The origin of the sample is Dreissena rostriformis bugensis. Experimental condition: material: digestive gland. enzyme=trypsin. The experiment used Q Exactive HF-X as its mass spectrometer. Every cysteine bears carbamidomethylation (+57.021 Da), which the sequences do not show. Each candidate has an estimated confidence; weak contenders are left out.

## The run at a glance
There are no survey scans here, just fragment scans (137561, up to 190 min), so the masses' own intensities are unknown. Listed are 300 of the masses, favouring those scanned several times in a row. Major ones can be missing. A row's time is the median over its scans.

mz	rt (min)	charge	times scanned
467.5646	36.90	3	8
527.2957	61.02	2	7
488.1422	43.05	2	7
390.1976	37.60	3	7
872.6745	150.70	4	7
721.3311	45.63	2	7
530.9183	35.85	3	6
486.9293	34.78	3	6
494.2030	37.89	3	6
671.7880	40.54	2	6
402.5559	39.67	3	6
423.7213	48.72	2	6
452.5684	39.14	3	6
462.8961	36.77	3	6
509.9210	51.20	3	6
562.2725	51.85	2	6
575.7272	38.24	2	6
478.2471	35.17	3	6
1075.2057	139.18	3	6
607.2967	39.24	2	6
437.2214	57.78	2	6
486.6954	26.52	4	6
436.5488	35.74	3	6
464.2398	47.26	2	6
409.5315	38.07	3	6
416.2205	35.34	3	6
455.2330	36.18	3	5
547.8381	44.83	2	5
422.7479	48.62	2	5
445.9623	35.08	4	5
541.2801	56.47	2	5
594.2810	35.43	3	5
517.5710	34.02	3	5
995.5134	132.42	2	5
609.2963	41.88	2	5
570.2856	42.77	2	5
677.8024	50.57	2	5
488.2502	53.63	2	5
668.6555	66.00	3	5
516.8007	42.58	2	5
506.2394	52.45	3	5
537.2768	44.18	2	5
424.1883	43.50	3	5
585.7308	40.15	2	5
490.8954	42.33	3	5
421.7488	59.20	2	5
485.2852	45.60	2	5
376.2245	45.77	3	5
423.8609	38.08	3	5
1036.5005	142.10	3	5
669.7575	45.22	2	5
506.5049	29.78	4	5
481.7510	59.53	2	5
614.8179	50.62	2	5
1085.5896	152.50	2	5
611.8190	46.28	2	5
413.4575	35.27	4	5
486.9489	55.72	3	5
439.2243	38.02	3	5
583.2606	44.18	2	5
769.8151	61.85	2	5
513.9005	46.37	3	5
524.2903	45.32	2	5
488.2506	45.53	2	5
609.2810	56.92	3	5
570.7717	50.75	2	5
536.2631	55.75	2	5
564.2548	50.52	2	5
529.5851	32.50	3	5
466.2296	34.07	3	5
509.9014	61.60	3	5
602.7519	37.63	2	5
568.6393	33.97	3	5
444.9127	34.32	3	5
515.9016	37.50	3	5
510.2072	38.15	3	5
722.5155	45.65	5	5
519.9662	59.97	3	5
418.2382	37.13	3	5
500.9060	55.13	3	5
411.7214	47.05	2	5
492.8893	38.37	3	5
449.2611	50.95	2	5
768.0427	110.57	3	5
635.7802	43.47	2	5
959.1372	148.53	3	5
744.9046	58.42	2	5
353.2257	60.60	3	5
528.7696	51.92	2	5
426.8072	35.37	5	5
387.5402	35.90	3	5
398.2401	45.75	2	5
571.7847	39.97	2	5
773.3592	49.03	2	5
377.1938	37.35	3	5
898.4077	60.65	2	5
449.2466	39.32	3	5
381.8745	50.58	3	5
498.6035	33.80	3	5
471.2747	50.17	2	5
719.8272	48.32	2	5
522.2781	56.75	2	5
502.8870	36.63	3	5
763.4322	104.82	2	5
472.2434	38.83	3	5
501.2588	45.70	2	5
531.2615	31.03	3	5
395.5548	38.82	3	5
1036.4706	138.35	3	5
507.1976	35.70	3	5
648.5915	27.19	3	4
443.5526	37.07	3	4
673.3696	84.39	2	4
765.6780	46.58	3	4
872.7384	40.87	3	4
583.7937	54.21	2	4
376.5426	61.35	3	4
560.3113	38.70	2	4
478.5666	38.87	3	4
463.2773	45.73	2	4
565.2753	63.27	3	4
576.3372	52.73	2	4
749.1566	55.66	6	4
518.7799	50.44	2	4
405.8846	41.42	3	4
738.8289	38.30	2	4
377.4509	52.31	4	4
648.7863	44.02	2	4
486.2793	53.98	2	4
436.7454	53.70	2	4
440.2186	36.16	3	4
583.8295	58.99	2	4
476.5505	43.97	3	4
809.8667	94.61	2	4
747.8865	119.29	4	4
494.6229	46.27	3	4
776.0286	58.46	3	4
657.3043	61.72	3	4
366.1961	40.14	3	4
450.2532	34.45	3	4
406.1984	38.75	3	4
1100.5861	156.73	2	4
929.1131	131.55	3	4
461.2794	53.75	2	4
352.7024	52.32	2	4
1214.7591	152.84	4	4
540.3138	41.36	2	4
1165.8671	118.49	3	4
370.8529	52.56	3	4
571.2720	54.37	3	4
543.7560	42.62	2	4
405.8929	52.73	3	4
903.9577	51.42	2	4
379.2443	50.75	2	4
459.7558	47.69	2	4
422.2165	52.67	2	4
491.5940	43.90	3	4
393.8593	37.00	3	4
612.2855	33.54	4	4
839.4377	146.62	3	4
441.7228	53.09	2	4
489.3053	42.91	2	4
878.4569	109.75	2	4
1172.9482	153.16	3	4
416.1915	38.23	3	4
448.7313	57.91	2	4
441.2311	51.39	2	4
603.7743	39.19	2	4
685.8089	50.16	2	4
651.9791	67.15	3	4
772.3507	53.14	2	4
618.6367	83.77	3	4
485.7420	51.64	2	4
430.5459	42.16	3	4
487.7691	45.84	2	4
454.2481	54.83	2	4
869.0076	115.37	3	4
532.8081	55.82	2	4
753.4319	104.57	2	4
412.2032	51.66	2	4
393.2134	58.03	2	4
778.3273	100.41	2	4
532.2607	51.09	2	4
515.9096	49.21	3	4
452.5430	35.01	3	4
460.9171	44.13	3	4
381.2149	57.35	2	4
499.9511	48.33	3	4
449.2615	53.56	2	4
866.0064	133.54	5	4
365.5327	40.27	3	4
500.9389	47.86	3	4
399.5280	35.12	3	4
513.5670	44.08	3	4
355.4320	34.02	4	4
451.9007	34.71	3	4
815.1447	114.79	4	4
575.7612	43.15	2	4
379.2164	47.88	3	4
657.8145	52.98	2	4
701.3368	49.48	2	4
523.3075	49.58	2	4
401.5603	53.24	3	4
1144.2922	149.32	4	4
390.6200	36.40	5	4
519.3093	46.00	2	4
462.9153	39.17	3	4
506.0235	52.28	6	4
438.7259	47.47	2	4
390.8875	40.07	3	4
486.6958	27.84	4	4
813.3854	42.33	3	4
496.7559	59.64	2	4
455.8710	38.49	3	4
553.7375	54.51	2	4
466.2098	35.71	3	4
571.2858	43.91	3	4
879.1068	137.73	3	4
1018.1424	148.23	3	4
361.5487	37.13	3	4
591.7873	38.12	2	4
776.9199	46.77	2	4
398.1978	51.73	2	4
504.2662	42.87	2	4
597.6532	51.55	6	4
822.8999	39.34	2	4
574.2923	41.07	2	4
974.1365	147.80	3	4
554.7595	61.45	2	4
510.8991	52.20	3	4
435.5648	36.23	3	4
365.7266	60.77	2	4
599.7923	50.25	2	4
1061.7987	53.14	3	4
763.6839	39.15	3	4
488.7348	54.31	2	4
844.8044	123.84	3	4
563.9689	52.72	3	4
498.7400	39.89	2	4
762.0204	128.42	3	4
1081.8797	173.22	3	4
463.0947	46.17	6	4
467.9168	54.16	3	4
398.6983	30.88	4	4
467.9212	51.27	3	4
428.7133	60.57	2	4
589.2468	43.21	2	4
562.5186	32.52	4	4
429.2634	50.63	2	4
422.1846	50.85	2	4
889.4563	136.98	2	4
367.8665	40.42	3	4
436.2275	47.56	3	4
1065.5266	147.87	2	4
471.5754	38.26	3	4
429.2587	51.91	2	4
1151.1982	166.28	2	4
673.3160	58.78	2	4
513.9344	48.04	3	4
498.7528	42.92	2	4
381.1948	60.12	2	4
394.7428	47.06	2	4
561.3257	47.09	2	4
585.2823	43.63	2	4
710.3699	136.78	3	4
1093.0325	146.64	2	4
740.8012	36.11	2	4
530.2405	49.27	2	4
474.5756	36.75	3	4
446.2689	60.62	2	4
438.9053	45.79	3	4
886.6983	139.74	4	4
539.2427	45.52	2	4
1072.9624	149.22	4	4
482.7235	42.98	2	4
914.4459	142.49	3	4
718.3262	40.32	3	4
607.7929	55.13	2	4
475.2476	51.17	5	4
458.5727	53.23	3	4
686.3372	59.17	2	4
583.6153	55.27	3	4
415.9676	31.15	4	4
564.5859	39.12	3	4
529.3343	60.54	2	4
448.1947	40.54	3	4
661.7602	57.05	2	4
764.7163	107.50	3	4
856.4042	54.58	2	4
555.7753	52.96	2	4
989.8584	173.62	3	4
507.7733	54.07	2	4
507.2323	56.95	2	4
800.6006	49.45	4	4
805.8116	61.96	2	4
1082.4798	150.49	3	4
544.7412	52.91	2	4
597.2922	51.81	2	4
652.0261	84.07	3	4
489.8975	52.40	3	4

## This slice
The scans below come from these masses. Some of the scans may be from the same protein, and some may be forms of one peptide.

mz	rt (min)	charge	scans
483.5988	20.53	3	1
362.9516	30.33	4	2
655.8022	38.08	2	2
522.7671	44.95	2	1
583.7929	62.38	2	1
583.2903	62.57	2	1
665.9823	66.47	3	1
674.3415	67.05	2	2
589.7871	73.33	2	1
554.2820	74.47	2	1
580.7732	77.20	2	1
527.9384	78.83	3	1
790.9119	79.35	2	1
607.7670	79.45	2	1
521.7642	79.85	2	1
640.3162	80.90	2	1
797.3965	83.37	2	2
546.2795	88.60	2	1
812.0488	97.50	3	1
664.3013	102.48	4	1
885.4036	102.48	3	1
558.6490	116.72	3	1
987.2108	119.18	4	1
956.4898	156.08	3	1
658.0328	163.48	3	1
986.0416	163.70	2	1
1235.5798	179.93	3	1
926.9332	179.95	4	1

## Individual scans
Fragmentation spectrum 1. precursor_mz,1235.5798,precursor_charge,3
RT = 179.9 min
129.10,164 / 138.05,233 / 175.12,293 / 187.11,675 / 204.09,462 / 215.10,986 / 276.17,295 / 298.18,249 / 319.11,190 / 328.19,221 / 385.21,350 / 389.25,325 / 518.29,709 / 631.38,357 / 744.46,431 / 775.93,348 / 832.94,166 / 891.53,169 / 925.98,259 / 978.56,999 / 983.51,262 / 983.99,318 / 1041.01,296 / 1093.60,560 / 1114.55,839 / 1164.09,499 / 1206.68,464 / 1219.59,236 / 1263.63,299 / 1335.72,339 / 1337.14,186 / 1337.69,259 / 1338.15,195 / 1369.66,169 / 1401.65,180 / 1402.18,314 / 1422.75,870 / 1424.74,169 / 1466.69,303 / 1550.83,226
Peptide candidates:
- DVLGM[Oxidation]NQEEM[Oxidation]AQVFDDWNKSELDSFLIEITR: 99%
From: 6-phosphogluconate dehydrogenase, decarboxylating (DPMN_119591, A0A9D4GMA0, Dreissena polymorpha)
Ions assigned: [(978.56, "y8"), (215.10, "b2"), (1422.75, "y12"), (1114.55, "y18(2+)"), (518.29, "y4"), (187.11, "a2"), (1093.60, "y9"), (1164.09, "y19(2+)"), (1206.68, "y10"), (744.46, "y6"), (631.38, "y5"), (385.21, "b4"), (775.93, "y13(2+)"), (1335.72, "y11"), (389.25, "y3"), (1263.63, "y21(2+)"), (1041.01, "y17(2+)"), (276.17, "y2"), (175.12, "y1"), (983.51, "y16(2+)"), (925.98, "y15(2+)"), (1219.59, "y20-NH3(2+)"), (1550.83, "y13"), (328.19, "b3"), (319.11, "internal GM[Oxidation]N"), (1337.14, "y22(2+)"), (1401.65, "y23(2+)"), (891.53, "y7"), (1369.66, "y23-CH4SO(2+)"), (832.94, "y14(2+)")]

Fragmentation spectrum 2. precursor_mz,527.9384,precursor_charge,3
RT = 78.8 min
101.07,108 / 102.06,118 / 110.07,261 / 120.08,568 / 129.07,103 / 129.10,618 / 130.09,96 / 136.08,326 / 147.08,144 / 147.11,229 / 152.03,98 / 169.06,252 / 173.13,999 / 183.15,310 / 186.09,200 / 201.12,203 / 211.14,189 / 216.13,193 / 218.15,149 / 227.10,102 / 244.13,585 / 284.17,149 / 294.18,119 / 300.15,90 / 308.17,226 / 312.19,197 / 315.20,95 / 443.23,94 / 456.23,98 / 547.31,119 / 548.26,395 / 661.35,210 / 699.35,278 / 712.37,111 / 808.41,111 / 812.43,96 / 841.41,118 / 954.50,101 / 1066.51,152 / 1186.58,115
Peptide candidates:
- TVSKVEEFLSNEAK with an M+1 precursor: 90%
From: 6-phosphogluconate dehydrogenase, decarboxylating (DPMN_119591, A0A9D4GMA0, Dreissena polymorpha)
Ions assigned: [(173.13, "a2"), (129.10, "y1-H2O"), (120.08, "imm. F"), (548.26, "y5"), (147.11, "y1"), (661.35, "y6"), (201.12, "b2"), (1066.51, "y9"), (218.15, "y2"), (102.06, "imm. E"), (808.41, "y7"), (130.09, "y1-NH3"), (315.20, "internal VSK"), (443.23, "y4-H2O")]

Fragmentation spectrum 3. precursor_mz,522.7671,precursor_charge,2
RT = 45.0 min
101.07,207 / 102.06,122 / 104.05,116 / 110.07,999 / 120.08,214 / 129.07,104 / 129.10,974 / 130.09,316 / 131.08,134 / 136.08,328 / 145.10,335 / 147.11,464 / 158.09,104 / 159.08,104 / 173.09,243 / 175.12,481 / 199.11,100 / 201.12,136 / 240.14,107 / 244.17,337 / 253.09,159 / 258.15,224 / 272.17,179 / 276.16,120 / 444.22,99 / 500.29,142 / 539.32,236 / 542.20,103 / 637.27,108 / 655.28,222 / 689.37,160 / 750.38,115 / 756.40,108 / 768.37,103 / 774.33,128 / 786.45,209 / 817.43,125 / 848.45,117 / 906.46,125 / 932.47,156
Peptide candidates:
- HGDMTLIEK with an M+1 precursor: 98%
From: Rab-GAP TBC domain-containing protein (DPMN_067863, A0A9D3YW17, Dreissena polymorpha)
Ions assigned: [(110.07, "imm. H"), (129.10, "y1-H2O"), (147.11, "y1"), (130.09, "y1-NH3"), (258.15, "y2-H2O"), (655.28, "b6"), (906.46, "y8"), (102.06, "imm. E"), (276.16, "y2"), (104.05, "imm. M"), (637.27, "b6-H2O"), (542.20, "b5"), (768.37, "b7")]

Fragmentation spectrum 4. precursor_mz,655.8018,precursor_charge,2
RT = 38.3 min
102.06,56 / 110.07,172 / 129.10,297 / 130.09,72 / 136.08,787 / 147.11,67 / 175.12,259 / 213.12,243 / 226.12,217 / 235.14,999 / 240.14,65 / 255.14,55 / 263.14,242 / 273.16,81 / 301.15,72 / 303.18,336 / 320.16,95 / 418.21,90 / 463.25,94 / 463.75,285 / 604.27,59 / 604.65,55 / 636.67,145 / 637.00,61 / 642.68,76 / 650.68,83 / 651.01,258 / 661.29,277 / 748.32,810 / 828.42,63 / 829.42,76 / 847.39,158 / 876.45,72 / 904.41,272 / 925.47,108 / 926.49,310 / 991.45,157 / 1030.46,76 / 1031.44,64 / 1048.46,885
Peptide candidates:
- YVGSGVSGGEDGAR: 99%
From: 6-phosphogluconate dehydrogenase, decarboxylating (DPMN_119591, A0A9D4GMA0, Dreissena polymorpha)
Ions assigned: [(235.14, "a2"), (1048.46, "y12"), (748.32, "y8"), (136.08, "imm. Y"), (303.18, "y3"), (661.29, "y7"), (904.41, "y10"), (175.12, "y1"), (263.14, "b2"), (847.39, "y9"), (991.45, "y11"), (320.16, "b3"), (418.21, "y4"), (1030.46, "y12-H2O"), (301.15, "internal VGSG"), (1031.44, "y12-NH3"), (604.27, "y6"), (102.06, "imm. E")]

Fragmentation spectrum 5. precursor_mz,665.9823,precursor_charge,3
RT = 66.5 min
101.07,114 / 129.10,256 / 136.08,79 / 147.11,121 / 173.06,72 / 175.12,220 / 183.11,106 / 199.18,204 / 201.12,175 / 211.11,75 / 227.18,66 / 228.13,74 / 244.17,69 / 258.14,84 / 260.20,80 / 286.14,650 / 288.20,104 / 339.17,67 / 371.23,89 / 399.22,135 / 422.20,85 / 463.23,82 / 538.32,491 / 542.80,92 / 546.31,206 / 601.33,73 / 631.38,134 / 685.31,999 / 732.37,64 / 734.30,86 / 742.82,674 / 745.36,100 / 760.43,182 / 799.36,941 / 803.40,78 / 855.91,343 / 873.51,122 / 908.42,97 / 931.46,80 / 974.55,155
Peptide candidates:
- GDIIIDGGNSEYTDTNRR: 90%
From: 6-phosphogluconate dehydrogenase, decarboxylating (DPMN_119591, A0A9D4GMA0, Dreissena polymorpha)
Ions assigned: [(685.31, "y12(2+)"), (799.36, "y14(2+)"), (742.82, "y13(2+)"), (286.14, "b3"), (855.91, "y15(2+)"), (175.12, "y1"), (546.31, "y4"), (199.18, "internal II-CO"), (399.22, "b4"), (745.36, "y6-NH3"), (908.42, "y7-NH3"), (371.23, "a4"), (258.14, "a3"), (463.23, "y7(2+)"), (136.08, "imm. Y"), (173.06, "b2"), (227.18, "internal II")]

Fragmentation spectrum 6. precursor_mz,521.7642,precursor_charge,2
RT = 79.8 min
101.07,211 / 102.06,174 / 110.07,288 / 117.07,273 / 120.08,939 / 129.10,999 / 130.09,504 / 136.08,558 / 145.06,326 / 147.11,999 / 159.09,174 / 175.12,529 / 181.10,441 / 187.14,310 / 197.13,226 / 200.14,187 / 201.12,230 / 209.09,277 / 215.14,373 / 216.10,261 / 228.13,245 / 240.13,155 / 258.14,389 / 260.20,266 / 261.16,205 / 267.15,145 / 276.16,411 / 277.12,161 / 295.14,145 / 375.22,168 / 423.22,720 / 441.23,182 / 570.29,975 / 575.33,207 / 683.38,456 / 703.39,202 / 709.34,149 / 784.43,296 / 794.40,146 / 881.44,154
Peptide candidates:
- GSNTLFFEK: 99%
From: Methyltransferase FkbM domain-containing protein (DPMN_018850, A0A9D4NDY9, Dreissena polymorpha)
Ions assigned: [(129.10, "y1-H2O"), (147.11, "y1"), (570.29, "y4"), (120.08, "imm. F"), (423.22, "y3"), (130.09, "y1-NH3"), (683.38, "y5"), (276.16, "y2"), (258.14, "y2-H2O"), (215.14, "internal TL"), (145.06, "b2"), (187.14, "internal TL-CO"), (784.43, "y6"), (117.07, "a2"), (216.10, "internal NT"), (197.13, "internal TL-H2O"), (261.16, "internal LF"), (441.23, "y7-NH3(2+)"), (102.06, "imm. E"), (277.12, "internal FE"), (881.44, "y7-NH3"), (267.15, "internal FF-CO"), (295.14, "internal FF")]

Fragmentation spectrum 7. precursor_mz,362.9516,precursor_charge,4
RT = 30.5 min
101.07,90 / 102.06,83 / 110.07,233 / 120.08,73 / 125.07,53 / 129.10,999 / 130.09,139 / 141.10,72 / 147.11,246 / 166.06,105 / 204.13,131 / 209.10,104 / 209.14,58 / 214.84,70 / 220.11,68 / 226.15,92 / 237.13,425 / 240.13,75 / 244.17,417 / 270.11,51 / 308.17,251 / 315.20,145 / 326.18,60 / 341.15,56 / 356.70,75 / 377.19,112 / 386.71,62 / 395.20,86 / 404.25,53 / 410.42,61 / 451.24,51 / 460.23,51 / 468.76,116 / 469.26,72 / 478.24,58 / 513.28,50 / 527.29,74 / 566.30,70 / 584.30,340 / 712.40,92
Peptide candidates:
- VHASTQLKGPDAPK: 99%
From: 6-phosphogluconate dehydrogenase, decarboxylating (DPMN_119591, A0A9D4GMA0, Dreissena polymorpha)
Ions assigned: [(129.10, "y1-H2O"), (237.13, "b2"), (244.17, "y2"), (584.30, "y6"), (308.17, "b3"), (147.11, "y1"), (110.07, "imm. H"), (315.20, "y3"), (130.09, "y1-NH3"), (468.76, "y9-NH3(2+)"), (377.19, "b4-H2O"), (209.10, "internal HA"), (712.40, "y7"), (226.15, "y2-H2O"), (101.07, "imm. Q"), (395.20, "b4"), (356.70, "y7(2+)"), (527.29, "y5"), (566.30, "y6-H2O"), (478.24, "b5-H2O"), (209.14, "a2"), (341.15, "internal GPDA"), (270.11, "internal GPD")]

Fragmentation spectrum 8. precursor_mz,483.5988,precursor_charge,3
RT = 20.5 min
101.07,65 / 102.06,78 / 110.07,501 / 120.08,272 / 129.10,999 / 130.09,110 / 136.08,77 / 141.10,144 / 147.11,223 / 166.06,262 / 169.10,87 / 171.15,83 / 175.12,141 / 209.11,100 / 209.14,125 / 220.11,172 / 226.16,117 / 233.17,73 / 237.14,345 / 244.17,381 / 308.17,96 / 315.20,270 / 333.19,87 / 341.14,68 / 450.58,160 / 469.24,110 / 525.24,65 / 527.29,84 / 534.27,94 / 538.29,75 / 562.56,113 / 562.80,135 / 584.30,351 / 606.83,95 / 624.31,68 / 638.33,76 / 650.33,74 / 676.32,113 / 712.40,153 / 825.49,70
Same neutral mass as scan 7, at another charge, but 10 min earlier. The peaks in common include that scan's b2, b3, y1, y2, y3, y5, y6 and y7.
Peptide candidates:
- VHASTQLKGPDAPK: 99%
From: 6-phosphogluconate dehydrogenase, decarboxylating (DPMN_119591, A0A9D4GMA0, Dreissena polymorpha)
Ions assigned: [(129.10, "y1-H2O"), (110.07, "imm. H"), (244.17, "y2"), (584.30, "y6"), (237.14, "b2"), (315.20, "y3"), (147.11, "y1"), (450.58, "y13(3+)"), (712.40, "y7"), (141.10, "internal AP-CO"), (562.80, "y11-NH3(2+)"), (209.14, "a2"), (226.16, "y2-H2O"), (130.09, "y1-NH3"), (308.17, "b3"), (606.83, "y12(2+)"), (169.10, "internal AP"), (527.29, "y5"), (825.49, "y8"), (341.14, "internal GPDA"), (624.31, "b6"), (101.07, "imm. Q")]

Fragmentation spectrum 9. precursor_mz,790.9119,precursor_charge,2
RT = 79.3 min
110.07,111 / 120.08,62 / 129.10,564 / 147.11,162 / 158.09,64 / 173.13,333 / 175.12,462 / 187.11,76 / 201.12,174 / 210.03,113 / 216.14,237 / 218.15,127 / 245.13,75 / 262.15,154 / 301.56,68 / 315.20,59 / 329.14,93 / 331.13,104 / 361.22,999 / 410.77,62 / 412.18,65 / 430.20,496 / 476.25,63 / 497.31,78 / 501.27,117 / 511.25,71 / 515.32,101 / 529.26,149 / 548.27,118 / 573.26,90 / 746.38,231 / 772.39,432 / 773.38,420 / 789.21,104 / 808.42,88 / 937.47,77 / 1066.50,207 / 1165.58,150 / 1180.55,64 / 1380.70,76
Peptide candidates:
- TVSKVEEFLSNEAK: 99%
From: 6-phosphogluconate dehydrogenase, decarboxylating (DPMN_119591, A0A9D4GMA0, Dreissena polymorpha)
Ions assigned: [(129.10, "y1-H2O"), (173.13, "a2"), (1066.50, "y9"), (201.12, "b2"), (147.11, "y1"), (1165.58, "y10"), (218.15, "y2"), (548.27, "y5"), (331.13, "internal SNE"), (515.32, "b5"), (808.42, "y7"), (497.31, "b5-H2O"), (937.47, "y8"), (1380.70, "y12"), (120.08, "imm. F"), (315.20, "internal VSK")]

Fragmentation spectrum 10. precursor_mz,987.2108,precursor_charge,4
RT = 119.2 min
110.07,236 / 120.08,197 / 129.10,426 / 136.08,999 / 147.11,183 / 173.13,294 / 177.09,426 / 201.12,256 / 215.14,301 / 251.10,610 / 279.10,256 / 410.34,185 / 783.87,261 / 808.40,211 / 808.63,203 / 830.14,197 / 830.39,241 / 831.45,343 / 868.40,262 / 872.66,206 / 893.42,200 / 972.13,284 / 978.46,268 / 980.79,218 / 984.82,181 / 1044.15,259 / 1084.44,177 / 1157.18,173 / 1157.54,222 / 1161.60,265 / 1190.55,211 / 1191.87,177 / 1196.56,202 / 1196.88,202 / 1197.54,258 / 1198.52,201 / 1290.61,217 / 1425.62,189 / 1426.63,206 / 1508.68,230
Peptide candidates:
- DYFGAHTYELLDKPGTFIHTNWTGHGGNVSSTTYSA with an M+1 precursor: 85%
From: 6-phosphogluconate dehydrogenase, decarboxylating (DPMN_119591, A0A9D4GMA0, Dreissena polymorpha)
Ions assigned: [(136.08, "imm. Y"), (251.10, "a2"), (177.09, "y2"), (978.46, "b17(2+)"), (1044.15, "b28(3+)"), (1197.54, "b10"), (279.10, "b2"), (110.07, "imm. H"), (1508.68, "b27(2+)"), (1426.63, "b12 isotope"), (1196.56, "y23(2+)"), (120.08, "imm. F"), (1425.62, "b12"), (1084.44, "b9")]

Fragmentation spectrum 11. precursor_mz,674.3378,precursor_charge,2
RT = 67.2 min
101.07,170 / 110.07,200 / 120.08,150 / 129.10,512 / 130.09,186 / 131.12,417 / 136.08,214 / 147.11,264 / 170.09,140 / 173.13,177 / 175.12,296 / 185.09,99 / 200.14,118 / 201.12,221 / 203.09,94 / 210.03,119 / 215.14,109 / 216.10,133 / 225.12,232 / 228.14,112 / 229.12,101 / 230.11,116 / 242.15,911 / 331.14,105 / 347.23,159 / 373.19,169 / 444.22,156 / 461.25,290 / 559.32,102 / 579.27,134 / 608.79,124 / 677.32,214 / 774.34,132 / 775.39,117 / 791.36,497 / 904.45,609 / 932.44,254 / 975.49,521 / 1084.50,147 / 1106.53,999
Peptide candidates:
- LQMALNTDQTGR: 99%
From: Protein DD3-3 (DPMN_035789, A0A9D4MAC3, Dreissena polymorpha)
Ions assigned: [(1106.53, "y10"), (242.15, "b2"), (904.45, "y8"), (975.49, "y9"), (791.36, "y7"), (175.12, "y1"), (461.25, "y4"), (225.12, "b2-NH3"), (677.32, "y6"), (101.07, "imm. Q"), (373.19, "b3"), (216.10, "internal NT"), (774.34, "y7-NH3"), (608.79, "y11-H2O(2+)"), (200.14, "internal LN-CO"), (230.11, "internal QT"), (228.14, "internal LN"), (331.14, "internal QMA"), (203.09, "internal MA")]

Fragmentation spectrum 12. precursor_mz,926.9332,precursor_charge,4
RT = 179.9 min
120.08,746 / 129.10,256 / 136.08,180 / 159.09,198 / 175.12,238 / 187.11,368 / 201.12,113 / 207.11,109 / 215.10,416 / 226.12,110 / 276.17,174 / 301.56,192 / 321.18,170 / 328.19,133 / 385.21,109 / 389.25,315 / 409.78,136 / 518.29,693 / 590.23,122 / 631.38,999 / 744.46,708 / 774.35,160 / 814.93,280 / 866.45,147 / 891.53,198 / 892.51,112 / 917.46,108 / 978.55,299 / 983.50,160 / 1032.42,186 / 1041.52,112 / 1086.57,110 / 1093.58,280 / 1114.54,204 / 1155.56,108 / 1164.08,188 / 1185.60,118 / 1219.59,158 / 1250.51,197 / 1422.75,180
Same neutral mass as scan 1, in a different charge state and at about the same time. Shared peaks include scan 1's y4, y5, y6, y7, y12, y16(2+), y18(2+) and y19(2+).
Peptide candidates:
- DVLGM[Oxidation]NQEEM[Oxidation]AQVFDDWNKSELDSFLIEITR: 99%
From: 6-phosphogluconate dehydrogenase, decarboxylating (DPMN_119591, A0A9D4GMA0, Dreissena polymorpha)
Ions assigned: [(631.38, "y5"), (120.08, "imm. F"), (744.46, "y6"), (518.29, "y4"), (215.10, "b2"), (187.11, "a2"), (389.25, "y3"), (175.12, "y1"), (1114.54, "y18(2+)"), (159.09, "imm. W"), (891.53, "y7"), (1250.51, "b11"), (1164.08, "y19(2+)"), (1032.42, "b9"), (1422.75, "y12"), (276.17, "y2"), (983.50, "y16(2+)"), (774.35, "b7"), (1219.59, "y20-NH3(2+)"), (328.19, "b3"), (385.21, "b4"), (1155.56, "y19-NH3(2+)")]

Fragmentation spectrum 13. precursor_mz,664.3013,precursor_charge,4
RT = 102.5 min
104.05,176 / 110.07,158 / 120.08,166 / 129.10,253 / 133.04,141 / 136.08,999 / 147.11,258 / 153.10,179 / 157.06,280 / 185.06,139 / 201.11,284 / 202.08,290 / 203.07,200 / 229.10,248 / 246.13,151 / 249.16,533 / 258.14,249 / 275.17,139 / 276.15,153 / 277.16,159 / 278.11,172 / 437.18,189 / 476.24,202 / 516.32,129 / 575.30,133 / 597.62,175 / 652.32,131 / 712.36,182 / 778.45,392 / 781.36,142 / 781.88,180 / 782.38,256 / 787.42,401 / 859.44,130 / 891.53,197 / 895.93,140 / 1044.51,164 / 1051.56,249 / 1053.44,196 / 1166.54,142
Peptide candidates:
- MVHNGIEYGDMQLICESYHVMK: 60%
From: 6-phosphogluconate dehydrogenase, decarboxylating (DPMN_119591, A0A9D4GMA0, Dreissena polymorpha), if the peptide is right
Ions assigned: [(136.08, "imm. Y"), (147.11, "y1"), (129.10, "y1-H2O"), (1053.44, "y8"), (104.05, "imm. M"), (110.07, "imm. H"), (781.36, "b7"), (133.04, "imm. C(cam)"), (652.32, "b6")]

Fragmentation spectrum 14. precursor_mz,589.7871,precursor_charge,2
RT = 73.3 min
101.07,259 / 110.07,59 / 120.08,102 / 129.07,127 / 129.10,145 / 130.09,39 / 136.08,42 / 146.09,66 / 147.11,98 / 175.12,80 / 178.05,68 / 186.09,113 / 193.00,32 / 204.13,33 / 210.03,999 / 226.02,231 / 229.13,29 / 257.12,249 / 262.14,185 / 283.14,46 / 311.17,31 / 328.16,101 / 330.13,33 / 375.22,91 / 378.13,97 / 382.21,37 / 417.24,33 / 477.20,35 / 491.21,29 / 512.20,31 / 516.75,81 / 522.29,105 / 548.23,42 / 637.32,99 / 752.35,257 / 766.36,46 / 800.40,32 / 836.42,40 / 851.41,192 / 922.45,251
Peptide candidates:
- AGQAVDDFIN[Deamidated]K: 99%
From: 6-phosphogluconate dehydrogenase, decarboxylating (DPMN_119591, A0A9D4GMA0, Dreissena polymorpha)
Ions assigned: [(101.07, "a2"), (752.35, "y6"), (922.45, "y8"), (257.12, "b3"), (851.41, "y7"), (262.14, "y2"), (129.10, "y1-H2O"), (129.07, "b2"), (186.09, "internal GQ"), (522.29, "y4"), (120.08, "imm. F"), (328.16, "b4"), (637.32, "y5"), (147.11, "y1"), (378.13, "internal DDF"), (375.22, "y3"), (516.75, "y9-H2O(2+)"), (130.09, "y1-NH3"), (477.20, "internal VDDF"), (330.13, "internal VDD"), (491.21, "internal DDFI"), (229.13, "a3")]

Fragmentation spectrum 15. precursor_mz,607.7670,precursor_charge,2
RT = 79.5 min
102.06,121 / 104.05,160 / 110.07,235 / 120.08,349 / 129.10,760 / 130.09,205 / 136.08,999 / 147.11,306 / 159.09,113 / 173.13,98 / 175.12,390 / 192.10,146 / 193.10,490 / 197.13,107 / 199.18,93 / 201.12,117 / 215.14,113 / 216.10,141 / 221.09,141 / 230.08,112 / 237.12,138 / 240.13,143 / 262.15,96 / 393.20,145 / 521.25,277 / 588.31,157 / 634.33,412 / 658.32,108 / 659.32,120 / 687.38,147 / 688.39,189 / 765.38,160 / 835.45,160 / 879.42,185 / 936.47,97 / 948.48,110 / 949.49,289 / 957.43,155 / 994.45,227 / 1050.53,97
Peptide candidates:
- GYDNMLQMSR: 99%
From: Methyltransferase FkbM domain-containing protein (DPMN_018850, A0A9D4NDY9, Dreissena polymorpha)
Ions assigned: [(136.08, "imm. Y"), (193.10, "a2"), (634.33, "y5"), (175.12, "y1"), (521.25, "y4"), (994.45, "y8"), (879.42, "y7"), (104.05, "imm. M"), (765.38, "y6"), (393.20, "y3"), (221.09, "b2"), (230.08, "internal DN"), (262.15, "y2")]

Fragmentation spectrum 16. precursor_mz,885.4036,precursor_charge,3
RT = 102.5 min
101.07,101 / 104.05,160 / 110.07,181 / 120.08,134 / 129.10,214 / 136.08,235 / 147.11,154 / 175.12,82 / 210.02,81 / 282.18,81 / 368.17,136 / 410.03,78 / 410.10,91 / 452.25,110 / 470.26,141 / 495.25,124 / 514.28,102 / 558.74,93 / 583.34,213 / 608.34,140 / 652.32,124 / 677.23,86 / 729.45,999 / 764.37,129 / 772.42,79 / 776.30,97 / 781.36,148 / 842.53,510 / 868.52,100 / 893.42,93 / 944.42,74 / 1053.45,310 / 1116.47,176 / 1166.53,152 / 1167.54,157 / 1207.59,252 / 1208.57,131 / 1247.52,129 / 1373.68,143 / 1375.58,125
Peptide candidates:
- MVHNGIEYGDMQLICESYHVMK: 99%
From: 6-phosphogluconate dehydrogenase, decarboxylating (DPMN_119591, A0A9D4GMA0, Dreissena polymorpha)
Ions assigned: [(1053.45, "y8"), (136.08, "imm. Y"), (129.10, "y1-H2O"), (110.07, "imm. H"), (1116.47, "b10"), (104.05, "imm. M"), (1167.54, "y9 isotope"), (147.11, "y1"), (1166.53, "y9"), (781.36, "b7"), (368.17, "b3"), (764.37, "y6"), (1247.52, "b11"), (1375.58, "b12"), (652.32, "b6"), (514.28, "y4"), (101.07, "imm. Q"), (558.74, "b10(2+)"), (893.42, "y7"), (944.42, "b8")]

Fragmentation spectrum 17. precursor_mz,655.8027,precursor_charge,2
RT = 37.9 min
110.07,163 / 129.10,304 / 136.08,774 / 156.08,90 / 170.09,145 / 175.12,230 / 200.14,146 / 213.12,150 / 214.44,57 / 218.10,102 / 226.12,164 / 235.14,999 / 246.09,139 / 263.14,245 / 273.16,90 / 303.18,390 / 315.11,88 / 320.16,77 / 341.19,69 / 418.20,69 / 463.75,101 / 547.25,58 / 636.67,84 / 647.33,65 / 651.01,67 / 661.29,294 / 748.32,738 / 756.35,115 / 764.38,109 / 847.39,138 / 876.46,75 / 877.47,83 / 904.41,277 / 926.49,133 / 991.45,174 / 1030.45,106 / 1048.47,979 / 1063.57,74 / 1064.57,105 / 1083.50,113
Same precursor as scan 4 and at about the same time. The peaks in common include scan 4's y3, y4, y7, y8, y9, y10, y11 and y12.
Peptide candidates:
- YVGSGVSGGEDGAR: 99%
From: 6-phosphogluconate dehydrogenase, decarboxylating (DPMN_119591, A0A9D4GMA0, Dreissena polymorpha)
Ions assigned: [(235.14, "a2"), (1048.47, "y12"), (136.08, "imm. Y"), (748.32, "y8"), (303.18, "y3"), (661.29, "y7"), (904.41, "y10"), (263.14, "b2"), (175.12, "y1"), (991.45, "y11"), (847.39, "y9"), (1030.45, "y12-H2O"), (320.16, "b3"), (418.20, "y4"), (547.25, "y5")]

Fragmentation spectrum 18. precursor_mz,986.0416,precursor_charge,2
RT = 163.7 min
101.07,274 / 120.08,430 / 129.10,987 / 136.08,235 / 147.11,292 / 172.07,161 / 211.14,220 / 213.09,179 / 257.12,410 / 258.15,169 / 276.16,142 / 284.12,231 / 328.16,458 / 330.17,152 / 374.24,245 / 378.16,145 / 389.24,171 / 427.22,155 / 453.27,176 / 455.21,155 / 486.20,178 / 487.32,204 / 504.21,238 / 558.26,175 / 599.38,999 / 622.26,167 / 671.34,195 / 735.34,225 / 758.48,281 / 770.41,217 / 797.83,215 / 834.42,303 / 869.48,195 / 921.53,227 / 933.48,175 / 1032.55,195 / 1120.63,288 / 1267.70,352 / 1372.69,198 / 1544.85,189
Relative to scan 14, the neutral mass is about 792.51 Da heavier. The peaks in common include that scan's b3, b4 and y1. Shifted by that mass: scan 14's y6 to 1544.85 (y13 here).
Peptide candidates:
- AGQAVDDFIN[Deamidated]KLVPLLEK: 80%
From: 6-phosphogluconate dehydrogenase, decarboxylating (DPMN_119591, A0A9D4GMA0, Dreissena polymorpha), if the peptide is right
Ions assigned: [(599.38, "y5"), (129.10, "y1-H2O"), (328.16, "b4"), (120.08, "imm. F"), (257.12, "b3"), (147.11, "y1"), (101.07, "a2"), (1372.69, "b13"), (1544.85, "y13"), (453.27, "internal PLLE"), (389.24, "y3"), (258.15, "y2-H2O"), (427.22, "b5"), (276.16, "y2")]

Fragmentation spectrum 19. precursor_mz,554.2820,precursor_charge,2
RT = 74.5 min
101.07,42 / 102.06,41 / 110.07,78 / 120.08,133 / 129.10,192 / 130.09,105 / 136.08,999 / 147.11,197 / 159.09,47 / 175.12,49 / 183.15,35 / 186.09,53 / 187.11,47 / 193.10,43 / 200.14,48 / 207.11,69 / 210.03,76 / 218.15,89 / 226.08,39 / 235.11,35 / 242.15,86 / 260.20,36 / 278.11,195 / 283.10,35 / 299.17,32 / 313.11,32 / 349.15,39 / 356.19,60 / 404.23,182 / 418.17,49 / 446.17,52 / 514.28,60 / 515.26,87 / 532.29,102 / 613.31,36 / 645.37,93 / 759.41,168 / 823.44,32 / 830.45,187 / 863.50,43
Peptide candidates:
- GGYANIQWAK: 99%
From: NADH dehydrogenase [ubiquinone] 1 alpha subcomplex subunit 13 (DPMN_110812, A0A9D4KDA2, Dreissena polymorpha)
Ions assigned: [(136.08, "imm. Y"), (147.11, "y1"), (278.11, "b3"), (129.10, "y1-H2O"), (830.45, "y7"), (404.23, "y3"), (759.41, "y6"), (130.09, "y1-NH3"), (532.29, "y4"), (645.37, "y5"), (218.15, "y2"), (515.26, "y4-NH3"), (242.15, "internal IQ"), (207.11, "internal YA-CO"), (356.19, "internal NIQ"), (514.28, "y4-H2O"), (186.09, "internal AN"), (446.17, "b5-NH3"), (200.14, "y2-H2O"), (159.09, "imm. W"), (101.07, "imm. Q"), (349.15, "b4"), (235.11, "internal YA"), (299.17, "internal ANI")]

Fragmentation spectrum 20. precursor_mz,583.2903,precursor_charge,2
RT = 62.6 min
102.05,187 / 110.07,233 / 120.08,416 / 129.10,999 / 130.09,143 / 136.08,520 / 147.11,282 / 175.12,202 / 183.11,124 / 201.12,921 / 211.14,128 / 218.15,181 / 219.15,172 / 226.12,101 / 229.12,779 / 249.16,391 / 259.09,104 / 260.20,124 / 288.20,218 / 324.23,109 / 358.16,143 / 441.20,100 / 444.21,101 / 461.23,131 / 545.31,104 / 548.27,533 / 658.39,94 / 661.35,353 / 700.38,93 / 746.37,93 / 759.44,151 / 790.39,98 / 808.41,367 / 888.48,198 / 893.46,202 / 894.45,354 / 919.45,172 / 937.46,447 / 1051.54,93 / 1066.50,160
Relative to scan 9, the neutral mass is about 415.24 Da lighter. The peaks in common include that scan's y1, y2, y5, y7, y8 and y9.
Peptide candidates:
- VEEFLSNEAK: 99%
From: 6-phosphogluconate dehydrogenase, decarboxylating (DPMN_119591, A0A9D4GMA0, Dreissena polymorpha)
Ions assigned: [(129.10, "y1-H2O"), (201.12, "a2"), (229.12, "b2"), (548.27, "y5"), (937.46, "y8"), (120.08, "imm. F"), (808.41, "y7"), (661.35, "y6"), (147.11, "y1"), (102.05, "imm. E"), (218.15, "y2"), (919.45, "y8-H2O"), (1066.50, "y9"), (130.09, "y1-NH3"), (358.16, "b3"), (461.23, "y4"), (259.09, "internal EE"), (444.21, "y4-NH3")]

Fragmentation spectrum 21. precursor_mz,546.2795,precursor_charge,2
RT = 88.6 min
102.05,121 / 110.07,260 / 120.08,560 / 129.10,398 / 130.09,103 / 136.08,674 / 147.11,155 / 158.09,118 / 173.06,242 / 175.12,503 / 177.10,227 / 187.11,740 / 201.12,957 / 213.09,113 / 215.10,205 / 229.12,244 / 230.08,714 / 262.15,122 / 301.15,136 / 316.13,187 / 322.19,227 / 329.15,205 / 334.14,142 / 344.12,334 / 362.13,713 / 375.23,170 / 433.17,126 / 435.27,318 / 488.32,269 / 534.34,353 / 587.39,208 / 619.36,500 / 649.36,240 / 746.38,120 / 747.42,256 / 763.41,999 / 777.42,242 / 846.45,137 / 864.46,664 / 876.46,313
Peptide candidates:
- DGGVNDVIFR: 99%
From: Methyltransferase FkbM domain-containing protein (DPMN_018850, A0A9D4NDY9, Dreissena polymorpha)
Ions assigned: [(763.41, "y6"), (230.08, "b3"), (120.08, "imm. F"), (175.12, "y1"), (534.34, "y4"), (435.27, "y3"), (173.06, "b2"), (649.36, "y5"), (322.19, "y2"), (329.15, "b4"), (301.15, "a4"), (746.38, "y6-NH3"), (158.09, "y1-NH3")]

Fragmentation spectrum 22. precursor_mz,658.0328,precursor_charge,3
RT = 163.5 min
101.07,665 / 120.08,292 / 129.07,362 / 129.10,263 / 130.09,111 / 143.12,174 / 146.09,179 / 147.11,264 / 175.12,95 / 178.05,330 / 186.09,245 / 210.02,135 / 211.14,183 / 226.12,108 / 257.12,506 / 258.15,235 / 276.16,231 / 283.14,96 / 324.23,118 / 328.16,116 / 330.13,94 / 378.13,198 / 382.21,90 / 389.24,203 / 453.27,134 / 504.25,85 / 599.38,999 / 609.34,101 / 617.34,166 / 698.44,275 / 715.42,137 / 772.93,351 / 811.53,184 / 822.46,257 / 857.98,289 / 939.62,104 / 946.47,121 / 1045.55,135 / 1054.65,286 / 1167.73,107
Peptide candidates:
- AGQAVDDFIN[Deamidated]KLVPLLEK with an M+1 precursor: 90%
From: 6-phosphogluconate dehydrogenase, decarboxylating (DPMN_119591, A0A9D4GMA0, Dreissena polymorpha)
Ions assigned: [(599.38, "y5"), (101.07, "a2"), (257.12, "b3"), (129.07, "b2"), (772.93, "y13(2+)"), (120.08, "imm. F"), (857.98, "y15(2+)"), (1054.65, "y9"), (698.44, "y6"), (147.11, "y1"), (129.10, "y1-H2O"), (822.46, "y14(2+)"), (186.09, "internal GQ"), (258.15, "y2-H2O"), (276.16, "y2"), (389.24, "y3"), (378.13, "internal DDF"), (811.53, "y7"), (211.14, "internal PL"), (715.42, "y12(2+)"), (453.27, "internal PLLE"), (324.23, "internal PLL"), (328.16, "b4"), (130.09, "y1-NH3"), (1167.73, "y10"), (939.62, "y8"), (330.13, "internal VDD")]

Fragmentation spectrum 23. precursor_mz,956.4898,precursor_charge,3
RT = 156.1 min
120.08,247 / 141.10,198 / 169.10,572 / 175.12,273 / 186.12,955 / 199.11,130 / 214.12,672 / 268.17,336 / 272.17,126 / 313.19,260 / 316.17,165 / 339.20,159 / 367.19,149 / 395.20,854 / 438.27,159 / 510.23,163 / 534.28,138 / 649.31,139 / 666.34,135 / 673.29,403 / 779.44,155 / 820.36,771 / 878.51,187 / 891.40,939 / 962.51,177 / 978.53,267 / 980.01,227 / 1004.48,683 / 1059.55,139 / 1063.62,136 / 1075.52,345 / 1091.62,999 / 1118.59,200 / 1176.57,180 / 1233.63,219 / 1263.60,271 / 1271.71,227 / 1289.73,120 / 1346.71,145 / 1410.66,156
Peptide candidates:
- NVVSTAVLHGIPTPAFSTALAFYDGYR: 90%
From: 6-phosphogluconate dehydrogenase, decarboxylating (DPMN_119591, A0A9D4GMA0, Dreissena polymorpha)
Ions assigned: [(1091.62, "b11"), (186.12, "a2"), (891.40, "y7"), (395.20, "y3"), (820.36, "y6"), (1004.48, "y8"), (214.12, "b2"), (169.10, "internal PA"), (673.29, "y5"), (1075.52, "y9"), (175.12, "y1"), (1263.60, "y11"), (978.53, "b10"), (313.19, "b3"), (120.08, "imm. F"), (1271.71, "b13-H2O"), (141.10, "internal PA-CO"), (1176.57, "y10"), (316.17, "internal PAF"), (510.23, "y4"), (1410.66, "y12"), (1063.62, "a11"), (199.11, "internal PT"), (1289.73, "b13")]
Further peaks fit a co-eluting peptide: GLPAVVTISAPATETLIDGVTLVDACKR (3+), giving b3 268.17, b4 339.20, b5 438.27, y4 534.28, y5 649.31, y8 962.51, y10 1118.59, y11 1233.63, y12 1346.71

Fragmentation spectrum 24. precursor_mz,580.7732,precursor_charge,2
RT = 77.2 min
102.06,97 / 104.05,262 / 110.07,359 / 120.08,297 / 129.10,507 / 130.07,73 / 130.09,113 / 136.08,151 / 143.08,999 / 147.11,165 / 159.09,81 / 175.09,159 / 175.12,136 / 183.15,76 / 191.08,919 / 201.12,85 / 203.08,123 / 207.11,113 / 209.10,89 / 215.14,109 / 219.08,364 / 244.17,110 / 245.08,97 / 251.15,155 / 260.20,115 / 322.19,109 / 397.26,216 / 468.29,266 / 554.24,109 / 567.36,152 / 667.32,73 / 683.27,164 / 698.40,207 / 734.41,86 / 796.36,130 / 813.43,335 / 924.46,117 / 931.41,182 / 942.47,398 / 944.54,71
Peptide candidates:
- SMEDMVAHLK: 99%
From: 6-phosphogluconate dehydrogenase, decarboxylating (DPMN_119591, A0A9D4GMA0, Dreissena polymorpha)
Ions assigned: [(191.08, "a2"), (129.10, "y1-H2O"), (942.47, "y8"), (219.08, "b2"), (110.07, "imm. H"), (813.43, "y7"), (468.29, "y4"), (104.05, "imm. M"), (397.26, "y3"), (698.40, "y6"), (147.11, "y1"), (251.15, "internal HL"), (567.36, "y5"), (924.46, "y8-H2O"), (260.20, "y2"), (130.09, "y1-NH3"), (322.19, "internal AHL"), (245.08, "internal ED"), (102.06, "imm. E"), (209.10, "internal AH")]

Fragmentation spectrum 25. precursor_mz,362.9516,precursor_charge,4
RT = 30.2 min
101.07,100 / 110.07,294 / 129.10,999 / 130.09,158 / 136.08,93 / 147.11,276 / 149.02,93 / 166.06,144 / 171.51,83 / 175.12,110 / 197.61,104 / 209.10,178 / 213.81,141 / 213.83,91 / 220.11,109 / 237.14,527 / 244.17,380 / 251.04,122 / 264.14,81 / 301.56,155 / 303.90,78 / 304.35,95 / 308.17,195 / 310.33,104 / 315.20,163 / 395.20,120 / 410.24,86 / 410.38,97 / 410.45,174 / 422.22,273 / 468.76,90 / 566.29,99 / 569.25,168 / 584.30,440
Same precursor as scan 7 and at about the same time. The peaks in common include scan 7's b2, b3, b4, y1, y2, y3 and y6.
Peptide candidates:
- VHASTQLKGPDAPK: 99%
From: 6-phosphogluconate dehydrogenase, decarboxylating (DPMN_119591, A0A9D4GMA0, Dreissena polymorpha)
Ions assigned: [(129.10, "y1-H2O"), (237.14, "b2"), (584.30, "y6"), (244.17, "y2"), (110.07, "imm. H"), (147.11, "y1"), (308.17, "b3"), (209.10, "internal HA"), (315.20, "y3"), (130.09, "y1-NH3"), (395.20, "b4"), (101.07, "imm. Q"), (566.29, "y6-H2O"), (468.76, "y9-NH3(2+)")]

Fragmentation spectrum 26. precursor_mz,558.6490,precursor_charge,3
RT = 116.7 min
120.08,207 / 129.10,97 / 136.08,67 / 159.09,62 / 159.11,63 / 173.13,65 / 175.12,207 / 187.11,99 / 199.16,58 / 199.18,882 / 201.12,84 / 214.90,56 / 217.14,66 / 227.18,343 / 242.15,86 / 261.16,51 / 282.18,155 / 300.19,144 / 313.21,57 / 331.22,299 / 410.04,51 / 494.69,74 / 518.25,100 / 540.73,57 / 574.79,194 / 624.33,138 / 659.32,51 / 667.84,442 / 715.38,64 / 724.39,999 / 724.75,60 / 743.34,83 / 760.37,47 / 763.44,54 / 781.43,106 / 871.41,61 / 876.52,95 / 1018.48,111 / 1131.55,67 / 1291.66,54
Peptide candidates:
- LILSVLFQAENDRR: 99%
From: NADH dehydrogenase [ubiquinone] 1 alpha subcomplex subunit 13 (DPMN_110812, A0A9D4KDA2, Dreissena polymorpha)
Ions assigned: [(724.39, "y12(2+)"), (199.18, "a2"), (667.84, "y11(2+)"), (227.18, "b2"), (331.22, "y2"), (120.08, "imm. F"), (175.12, "y1"), (574.79, "y9(2+)"), (282.18, "internal LSV-H2O"), (300.19, "internal LSV"), (624.33, "y10(2+)"), (1018.48, "y8-NH3"), (518.25, "y8(2+)"), (187.11, "internal SV"), (201.12, "internal LS"), (743.34, "y6-NH3"), (1131.55, "y9-NH3"), (173.13, "internal LS-CO"), (715.38, "y12-H2O(2+)"), (159.11, "internal SV-CO"), (313.21, "y2-H2O"), (261.16, "internal LF"), (760.37, "y6")]

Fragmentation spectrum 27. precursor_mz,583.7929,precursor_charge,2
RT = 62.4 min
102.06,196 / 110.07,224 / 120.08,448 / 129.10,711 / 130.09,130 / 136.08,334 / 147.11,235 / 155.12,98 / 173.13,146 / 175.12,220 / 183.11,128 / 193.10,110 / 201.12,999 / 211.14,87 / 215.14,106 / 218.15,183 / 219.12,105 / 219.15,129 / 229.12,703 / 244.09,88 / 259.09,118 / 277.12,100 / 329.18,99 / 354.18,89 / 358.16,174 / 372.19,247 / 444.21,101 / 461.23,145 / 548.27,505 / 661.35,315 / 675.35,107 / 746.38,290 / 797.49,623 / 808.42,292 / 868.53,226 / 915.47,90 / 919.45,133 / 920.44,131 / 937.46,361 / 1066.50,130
Peptide candidates:
- VEEFLSNEAK with an M+1 precursor: 99%
From: 6-phosphogluconate dehydrogenase, decarboxylating (DPMN_119591, A0A9D4GMA0, Dreissena polymorpha)
Ions assigned: [(201.12, "a2"), (129.10, "y1-H2O"), (229.12, "b2"), (548.27, "y5"), (120.08, "imm. F"), (937.46, "y8"), (661.35, "y6"), (808.42, "y7"), (147.11, "y1"), (102.06, "imm. E"), (218.15, "y2"), (358.16, "b3"), (461.23, "y4"), (919.45, "y8-H2O"), (920.44, "y8-NH3"), (130.09, "y1-NH3"), (1066.50, "y9"), (444.21, "y4-NH3"), (277.12, "internal EF"), (329.18, "y3-H2O"), (244.09, "internal NE")]

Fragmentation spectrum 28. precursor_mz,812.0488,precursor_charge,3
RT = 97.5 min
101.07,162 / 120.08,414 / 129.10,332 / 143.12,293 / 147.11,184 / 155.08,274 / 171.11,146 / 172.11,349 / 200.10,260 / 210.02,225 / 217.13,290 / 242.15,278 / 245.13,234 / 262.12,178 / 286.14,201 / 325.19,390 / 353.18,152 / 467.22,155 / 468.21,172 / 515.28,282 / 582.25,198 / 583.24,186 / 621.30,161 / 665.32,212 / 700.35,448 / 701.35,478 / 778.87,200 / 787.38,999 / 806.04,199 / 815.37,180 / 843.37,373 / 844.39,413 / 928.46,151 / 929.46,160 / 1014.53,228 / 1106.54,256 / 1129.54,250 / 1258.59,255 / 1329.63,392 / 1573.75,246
Peptide candidates: unidentified

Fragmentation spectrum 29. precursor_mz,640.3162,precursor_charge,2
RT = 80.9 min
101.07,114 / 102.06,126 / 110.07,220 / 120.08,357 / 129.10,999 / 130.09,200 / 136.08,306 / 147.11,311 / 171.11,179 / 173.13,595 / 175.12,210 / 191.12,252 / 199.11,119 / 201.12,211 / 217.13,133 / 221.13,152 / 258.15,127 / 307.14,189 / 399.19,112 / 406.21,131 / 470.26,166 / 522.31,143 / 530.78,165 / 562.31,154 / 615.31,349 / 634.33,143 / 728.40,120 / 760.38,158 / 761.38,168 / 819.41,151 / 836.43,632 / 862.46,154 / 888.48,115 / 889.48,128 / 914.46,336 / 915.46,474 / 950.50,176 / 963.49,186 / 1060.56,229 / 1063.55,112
Peptide candidates:
- ESGGIGQESLFR: 90%
From: Rab-GAP TBC domain-containing protein (DPMN_067863, A0A9D3YW17, Dreissena polymorpha)
Ions assigned: [(836.43, "y7"), (120.08, "imm. F"), (175.12, "y1"), (761.38, "y6-H2O"), (819.41, "y7-NH3"), (522.31, "y4"), (102.06, "a1"), (101.07, "imm. Q"), (1063.55, "y10")]
Further peaks fit a co-eluting peptide: RLESEIADLKEQLNEK (3+), giving y1 147.11, b5 615.31, b6 728.40, y6 760.38, y7 888.48, b8 914.46

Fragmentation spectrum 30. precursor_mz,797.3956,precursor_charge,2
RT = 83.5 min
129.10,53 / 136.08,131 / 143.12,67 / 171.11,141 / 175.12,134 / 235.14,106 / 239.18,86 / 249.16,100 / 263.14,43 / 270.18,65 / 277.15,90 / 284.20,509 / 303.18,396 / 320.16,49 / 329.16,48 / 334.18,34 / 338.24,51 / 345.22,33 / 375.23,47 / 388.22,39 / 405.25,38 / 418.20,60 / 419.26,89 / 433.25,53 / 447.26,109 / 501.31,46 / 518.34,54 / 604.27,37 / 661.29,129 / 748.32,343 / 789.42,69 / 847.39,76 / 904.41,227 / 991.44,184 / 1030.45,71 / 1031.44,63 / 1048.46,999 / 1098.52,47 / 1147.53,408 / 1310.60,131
Compared with scan 17, the neutral mass is about 283.19 Da heavier. The peaks in common include scan 17's y3, y4, y7, y8, y9, y10, y11 and y12.
Peptide candidates:
- GLLYVGSGVSGGEDGAR: 99%
From: 6-phosphogluconate dehydrogenase, decarboxylating (DPMN_119591, A0A9D4GMA0, Dreissena polymorpha)
Ions assigned: [(1048.46, "y12"), (284.20, "b3"), (1147.53, "y13"), (303.18, "y3"), (748.32, "y8"), (904.41, "y10"), (991.44, "y11"), (171.11, "b2"), (175.12, "y1"), (1310.60, "y14"), (136.08, "imm. Y"), (661.29, "y7"), (447.26, "b4"), (235.14, "internal YV-CO"), (249.16, "internal LY-CO"), (277.15, "internal LY"), (419.26, "a4"), (847.39, "y9"), (1030.45, "y12-H2O"), (143.12, "a2"), (1031.44, "y12-NH3"), (418.20, "y4"), (320.16, "internal YVG"), (263.14, "internal YV"), (604.27, "y6")]

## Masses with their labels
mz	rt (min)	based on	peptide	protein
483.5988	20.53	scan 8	VHASTQLKGPDAPK	6-phosphogluconate dehydrogenase, decarboxylating (A0A9D4GMA0)
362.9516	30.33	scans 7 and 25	VHASTQLKGPDAPK	6-phosphogluconate dehydrogenase, decarboxylating (A0A9D4GMA0)
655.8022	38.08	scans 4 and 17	YVGSGVSGGEDGAR	6-phosphogluconate dehydrogenase, decarboxylating (A0A9D4GMA0)
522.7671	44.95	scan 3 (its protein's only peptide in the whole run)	HGDMTLIEK with an M+1 precursor	Rab-GAP TBC domain-containing protein (A0A9D3YW17) (rests on one peptide)
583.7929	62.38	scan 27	VEEFLSNEAK with an M+1 precursor	6-phosphogluconate dehydrogenase, decarboxylating (A0A9D4GMA0)
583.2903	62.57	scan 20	VEEFLSNEAK	6-phosphogluconate dehydrogenase, decarboxylating (A0A9D4GMA0)
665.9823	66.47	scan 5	GDIIIDGGNSEYTDTNRR	6-phosphogluconate dehydrogenase, decarboxylating (A0A9D4GMA0)
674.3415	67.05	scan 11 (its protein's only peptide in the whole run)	LQMALNTDQTGR	Protein DD3-3 (A0A9D4MAC3) (rests on one peptide)
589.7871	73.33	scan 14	AGQAVDDFIN[Deamidated]K	6-phosphogluconate dehydrogenase, decarboxylating (A0A9D4GMA0)
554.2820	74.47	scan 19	GGYANIQWAK	NADH dehydrogenase [ubiquinone] 1 alpha subcomplex subunit 13 (A0A9D4KDA2)
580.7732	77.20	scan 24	SMEDMVAHLK	6-phosphogluconate dehydrogenase, decarboxylating (A0A9D4GMA0)
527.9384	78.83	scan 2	TVSKVEEFLSNEAK with an M+1 precursor	6-phosphogluconate dehydrogenase, decarboxylating (A0A9D4GMA0)
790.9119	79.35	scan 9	TVSKVEEFLSNEAK	6-phosphogluconate dehydrogenase, decarboxylating (A0A9D4GMA0)
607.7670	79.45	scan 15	GYDNMLQMSR	Methyltransferase FkbM domain-containing protein (A0A9D4NDY9)
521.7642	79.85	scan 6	GSNTLFFEK	Methyltransferase FkbM domain-containing protein (A0A9D4NDY9)
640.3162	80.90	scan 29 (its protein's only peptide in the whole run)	ESGGIGQESLFR	Rab-GAP TBC domain-containing protein (A0A9D3YW17) (rests on one peptide)
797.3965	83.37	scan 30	GLLYVGSGVSGGEDGAR	6-phosphogluconate dehydrogenase, decarboxylating (A0A9D4GMA0)
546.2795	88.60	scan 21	DGGVNDVIFR	Methyltransferase FkbM domain-containing protein (A0A9D4NDY9)
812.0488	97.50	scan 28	unlabelled	-
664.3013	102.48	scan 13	MVHNGIEYGDMQLICESYHVMK (uncertain)	6-phosphogluconate dehydrogenase, decarboxylating (A0A9D4GMA0), if the peptide is right
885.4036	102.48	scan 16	MVHNGIEYGDMQLICESYHVMK	6-phosphogluconate dehydrogenase, decarboxylating (A0A9D4GMA0)
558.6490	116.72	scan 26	LILSVLFQAENDRR	NADH dehydrogenase [ubiquinone] 1 alpha subcomplex subunit 13 (A0A9D4KDA2)
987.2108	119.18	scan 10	DYFGAHTYELLDKPGTFIHTNWTGHGGNVSSTTYSA with an M+1 precursor	6-phosphogluconate dehydrogenase, decarboxylating (A0A9D4GMA0)
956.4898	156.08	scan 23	NVVSTAVLHGIPTPAFSTALAFYDGYR	6-phosphogluconate dehydrogenase, decarboxylating (A0A9D4GMA0)
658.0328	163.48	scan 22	AGQAVDDFIN[Deamidated]KLVPLLEK with an M+1 precursor	6-phosphogluconate dehydrogenase, decarboxylating (A0A9D4GMA0)
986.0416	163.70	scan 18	AGQAVDDFIN[Deamidated]KLVPLLEK (uncertain)	6-phosphogluconate dehydrogenase, decarboxylating (A0A9D4GMA0), if the peptide is right
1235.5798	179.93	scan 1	DVLGM[Oxidation]NQEEM[Oxidation]AQVFDDWNKSELDSFLIEITR	6-phosphogluconate dehydrogenase, decarboxylating (A0A9D4GMA0)
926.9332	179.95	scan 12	DVLGM[Oxidation]NQEEM[Oxidation]AQVFDDWNKSELDSFLIEITR	6-phosphogluconate dehydrogenase, decarboxylating (A0A9D4GMA0)

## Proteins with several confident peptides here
- Scans 1, 2, 4, 5, 7, 8, 9, 10, 12, 14, 16, 17, 20, 22, 23, 24, 25, 27 and 30: 13 peptides of 6-phosphogluconate dehydrogenase, decarboxylating (DPMN_119591, A0A9D4GMA0, Dreissena polymorpha). These scans cover residues 37-50, 59-68, 79-114, 122-138, 186-238, 299-312, 409-435 and 449-484 of its 484 residues. Scans 13 and 18 may belong here too.
- Scans 3 and 29: 2 peptides of Rab-GAP TBC domain-containing protein (DPMN_067863, A0A9D3YW17, Dreissena polymorpha). These scans cover residues 100-108 and 358-369 of its 744 residues.
- Scans 6, 15 and 21: 3 peptides of Methyltransferase FkbM domain-containing protein (DPMN_018850, A0A9D4NDY9, Dreissena polymorpha). These scans cover residues 160-168, 310-319 and 321-330 of its 336 residues.
- Scans 19 and 26: 2 peptides of NADH dehydrogenase [ubiquinone] 1 alpha subcomplex subunit 13 (DPMN_110812, A0A9D4KDA2, Dreissena polymorpha). These scans cover residues 12-21 and 68-81 of its 148 residues.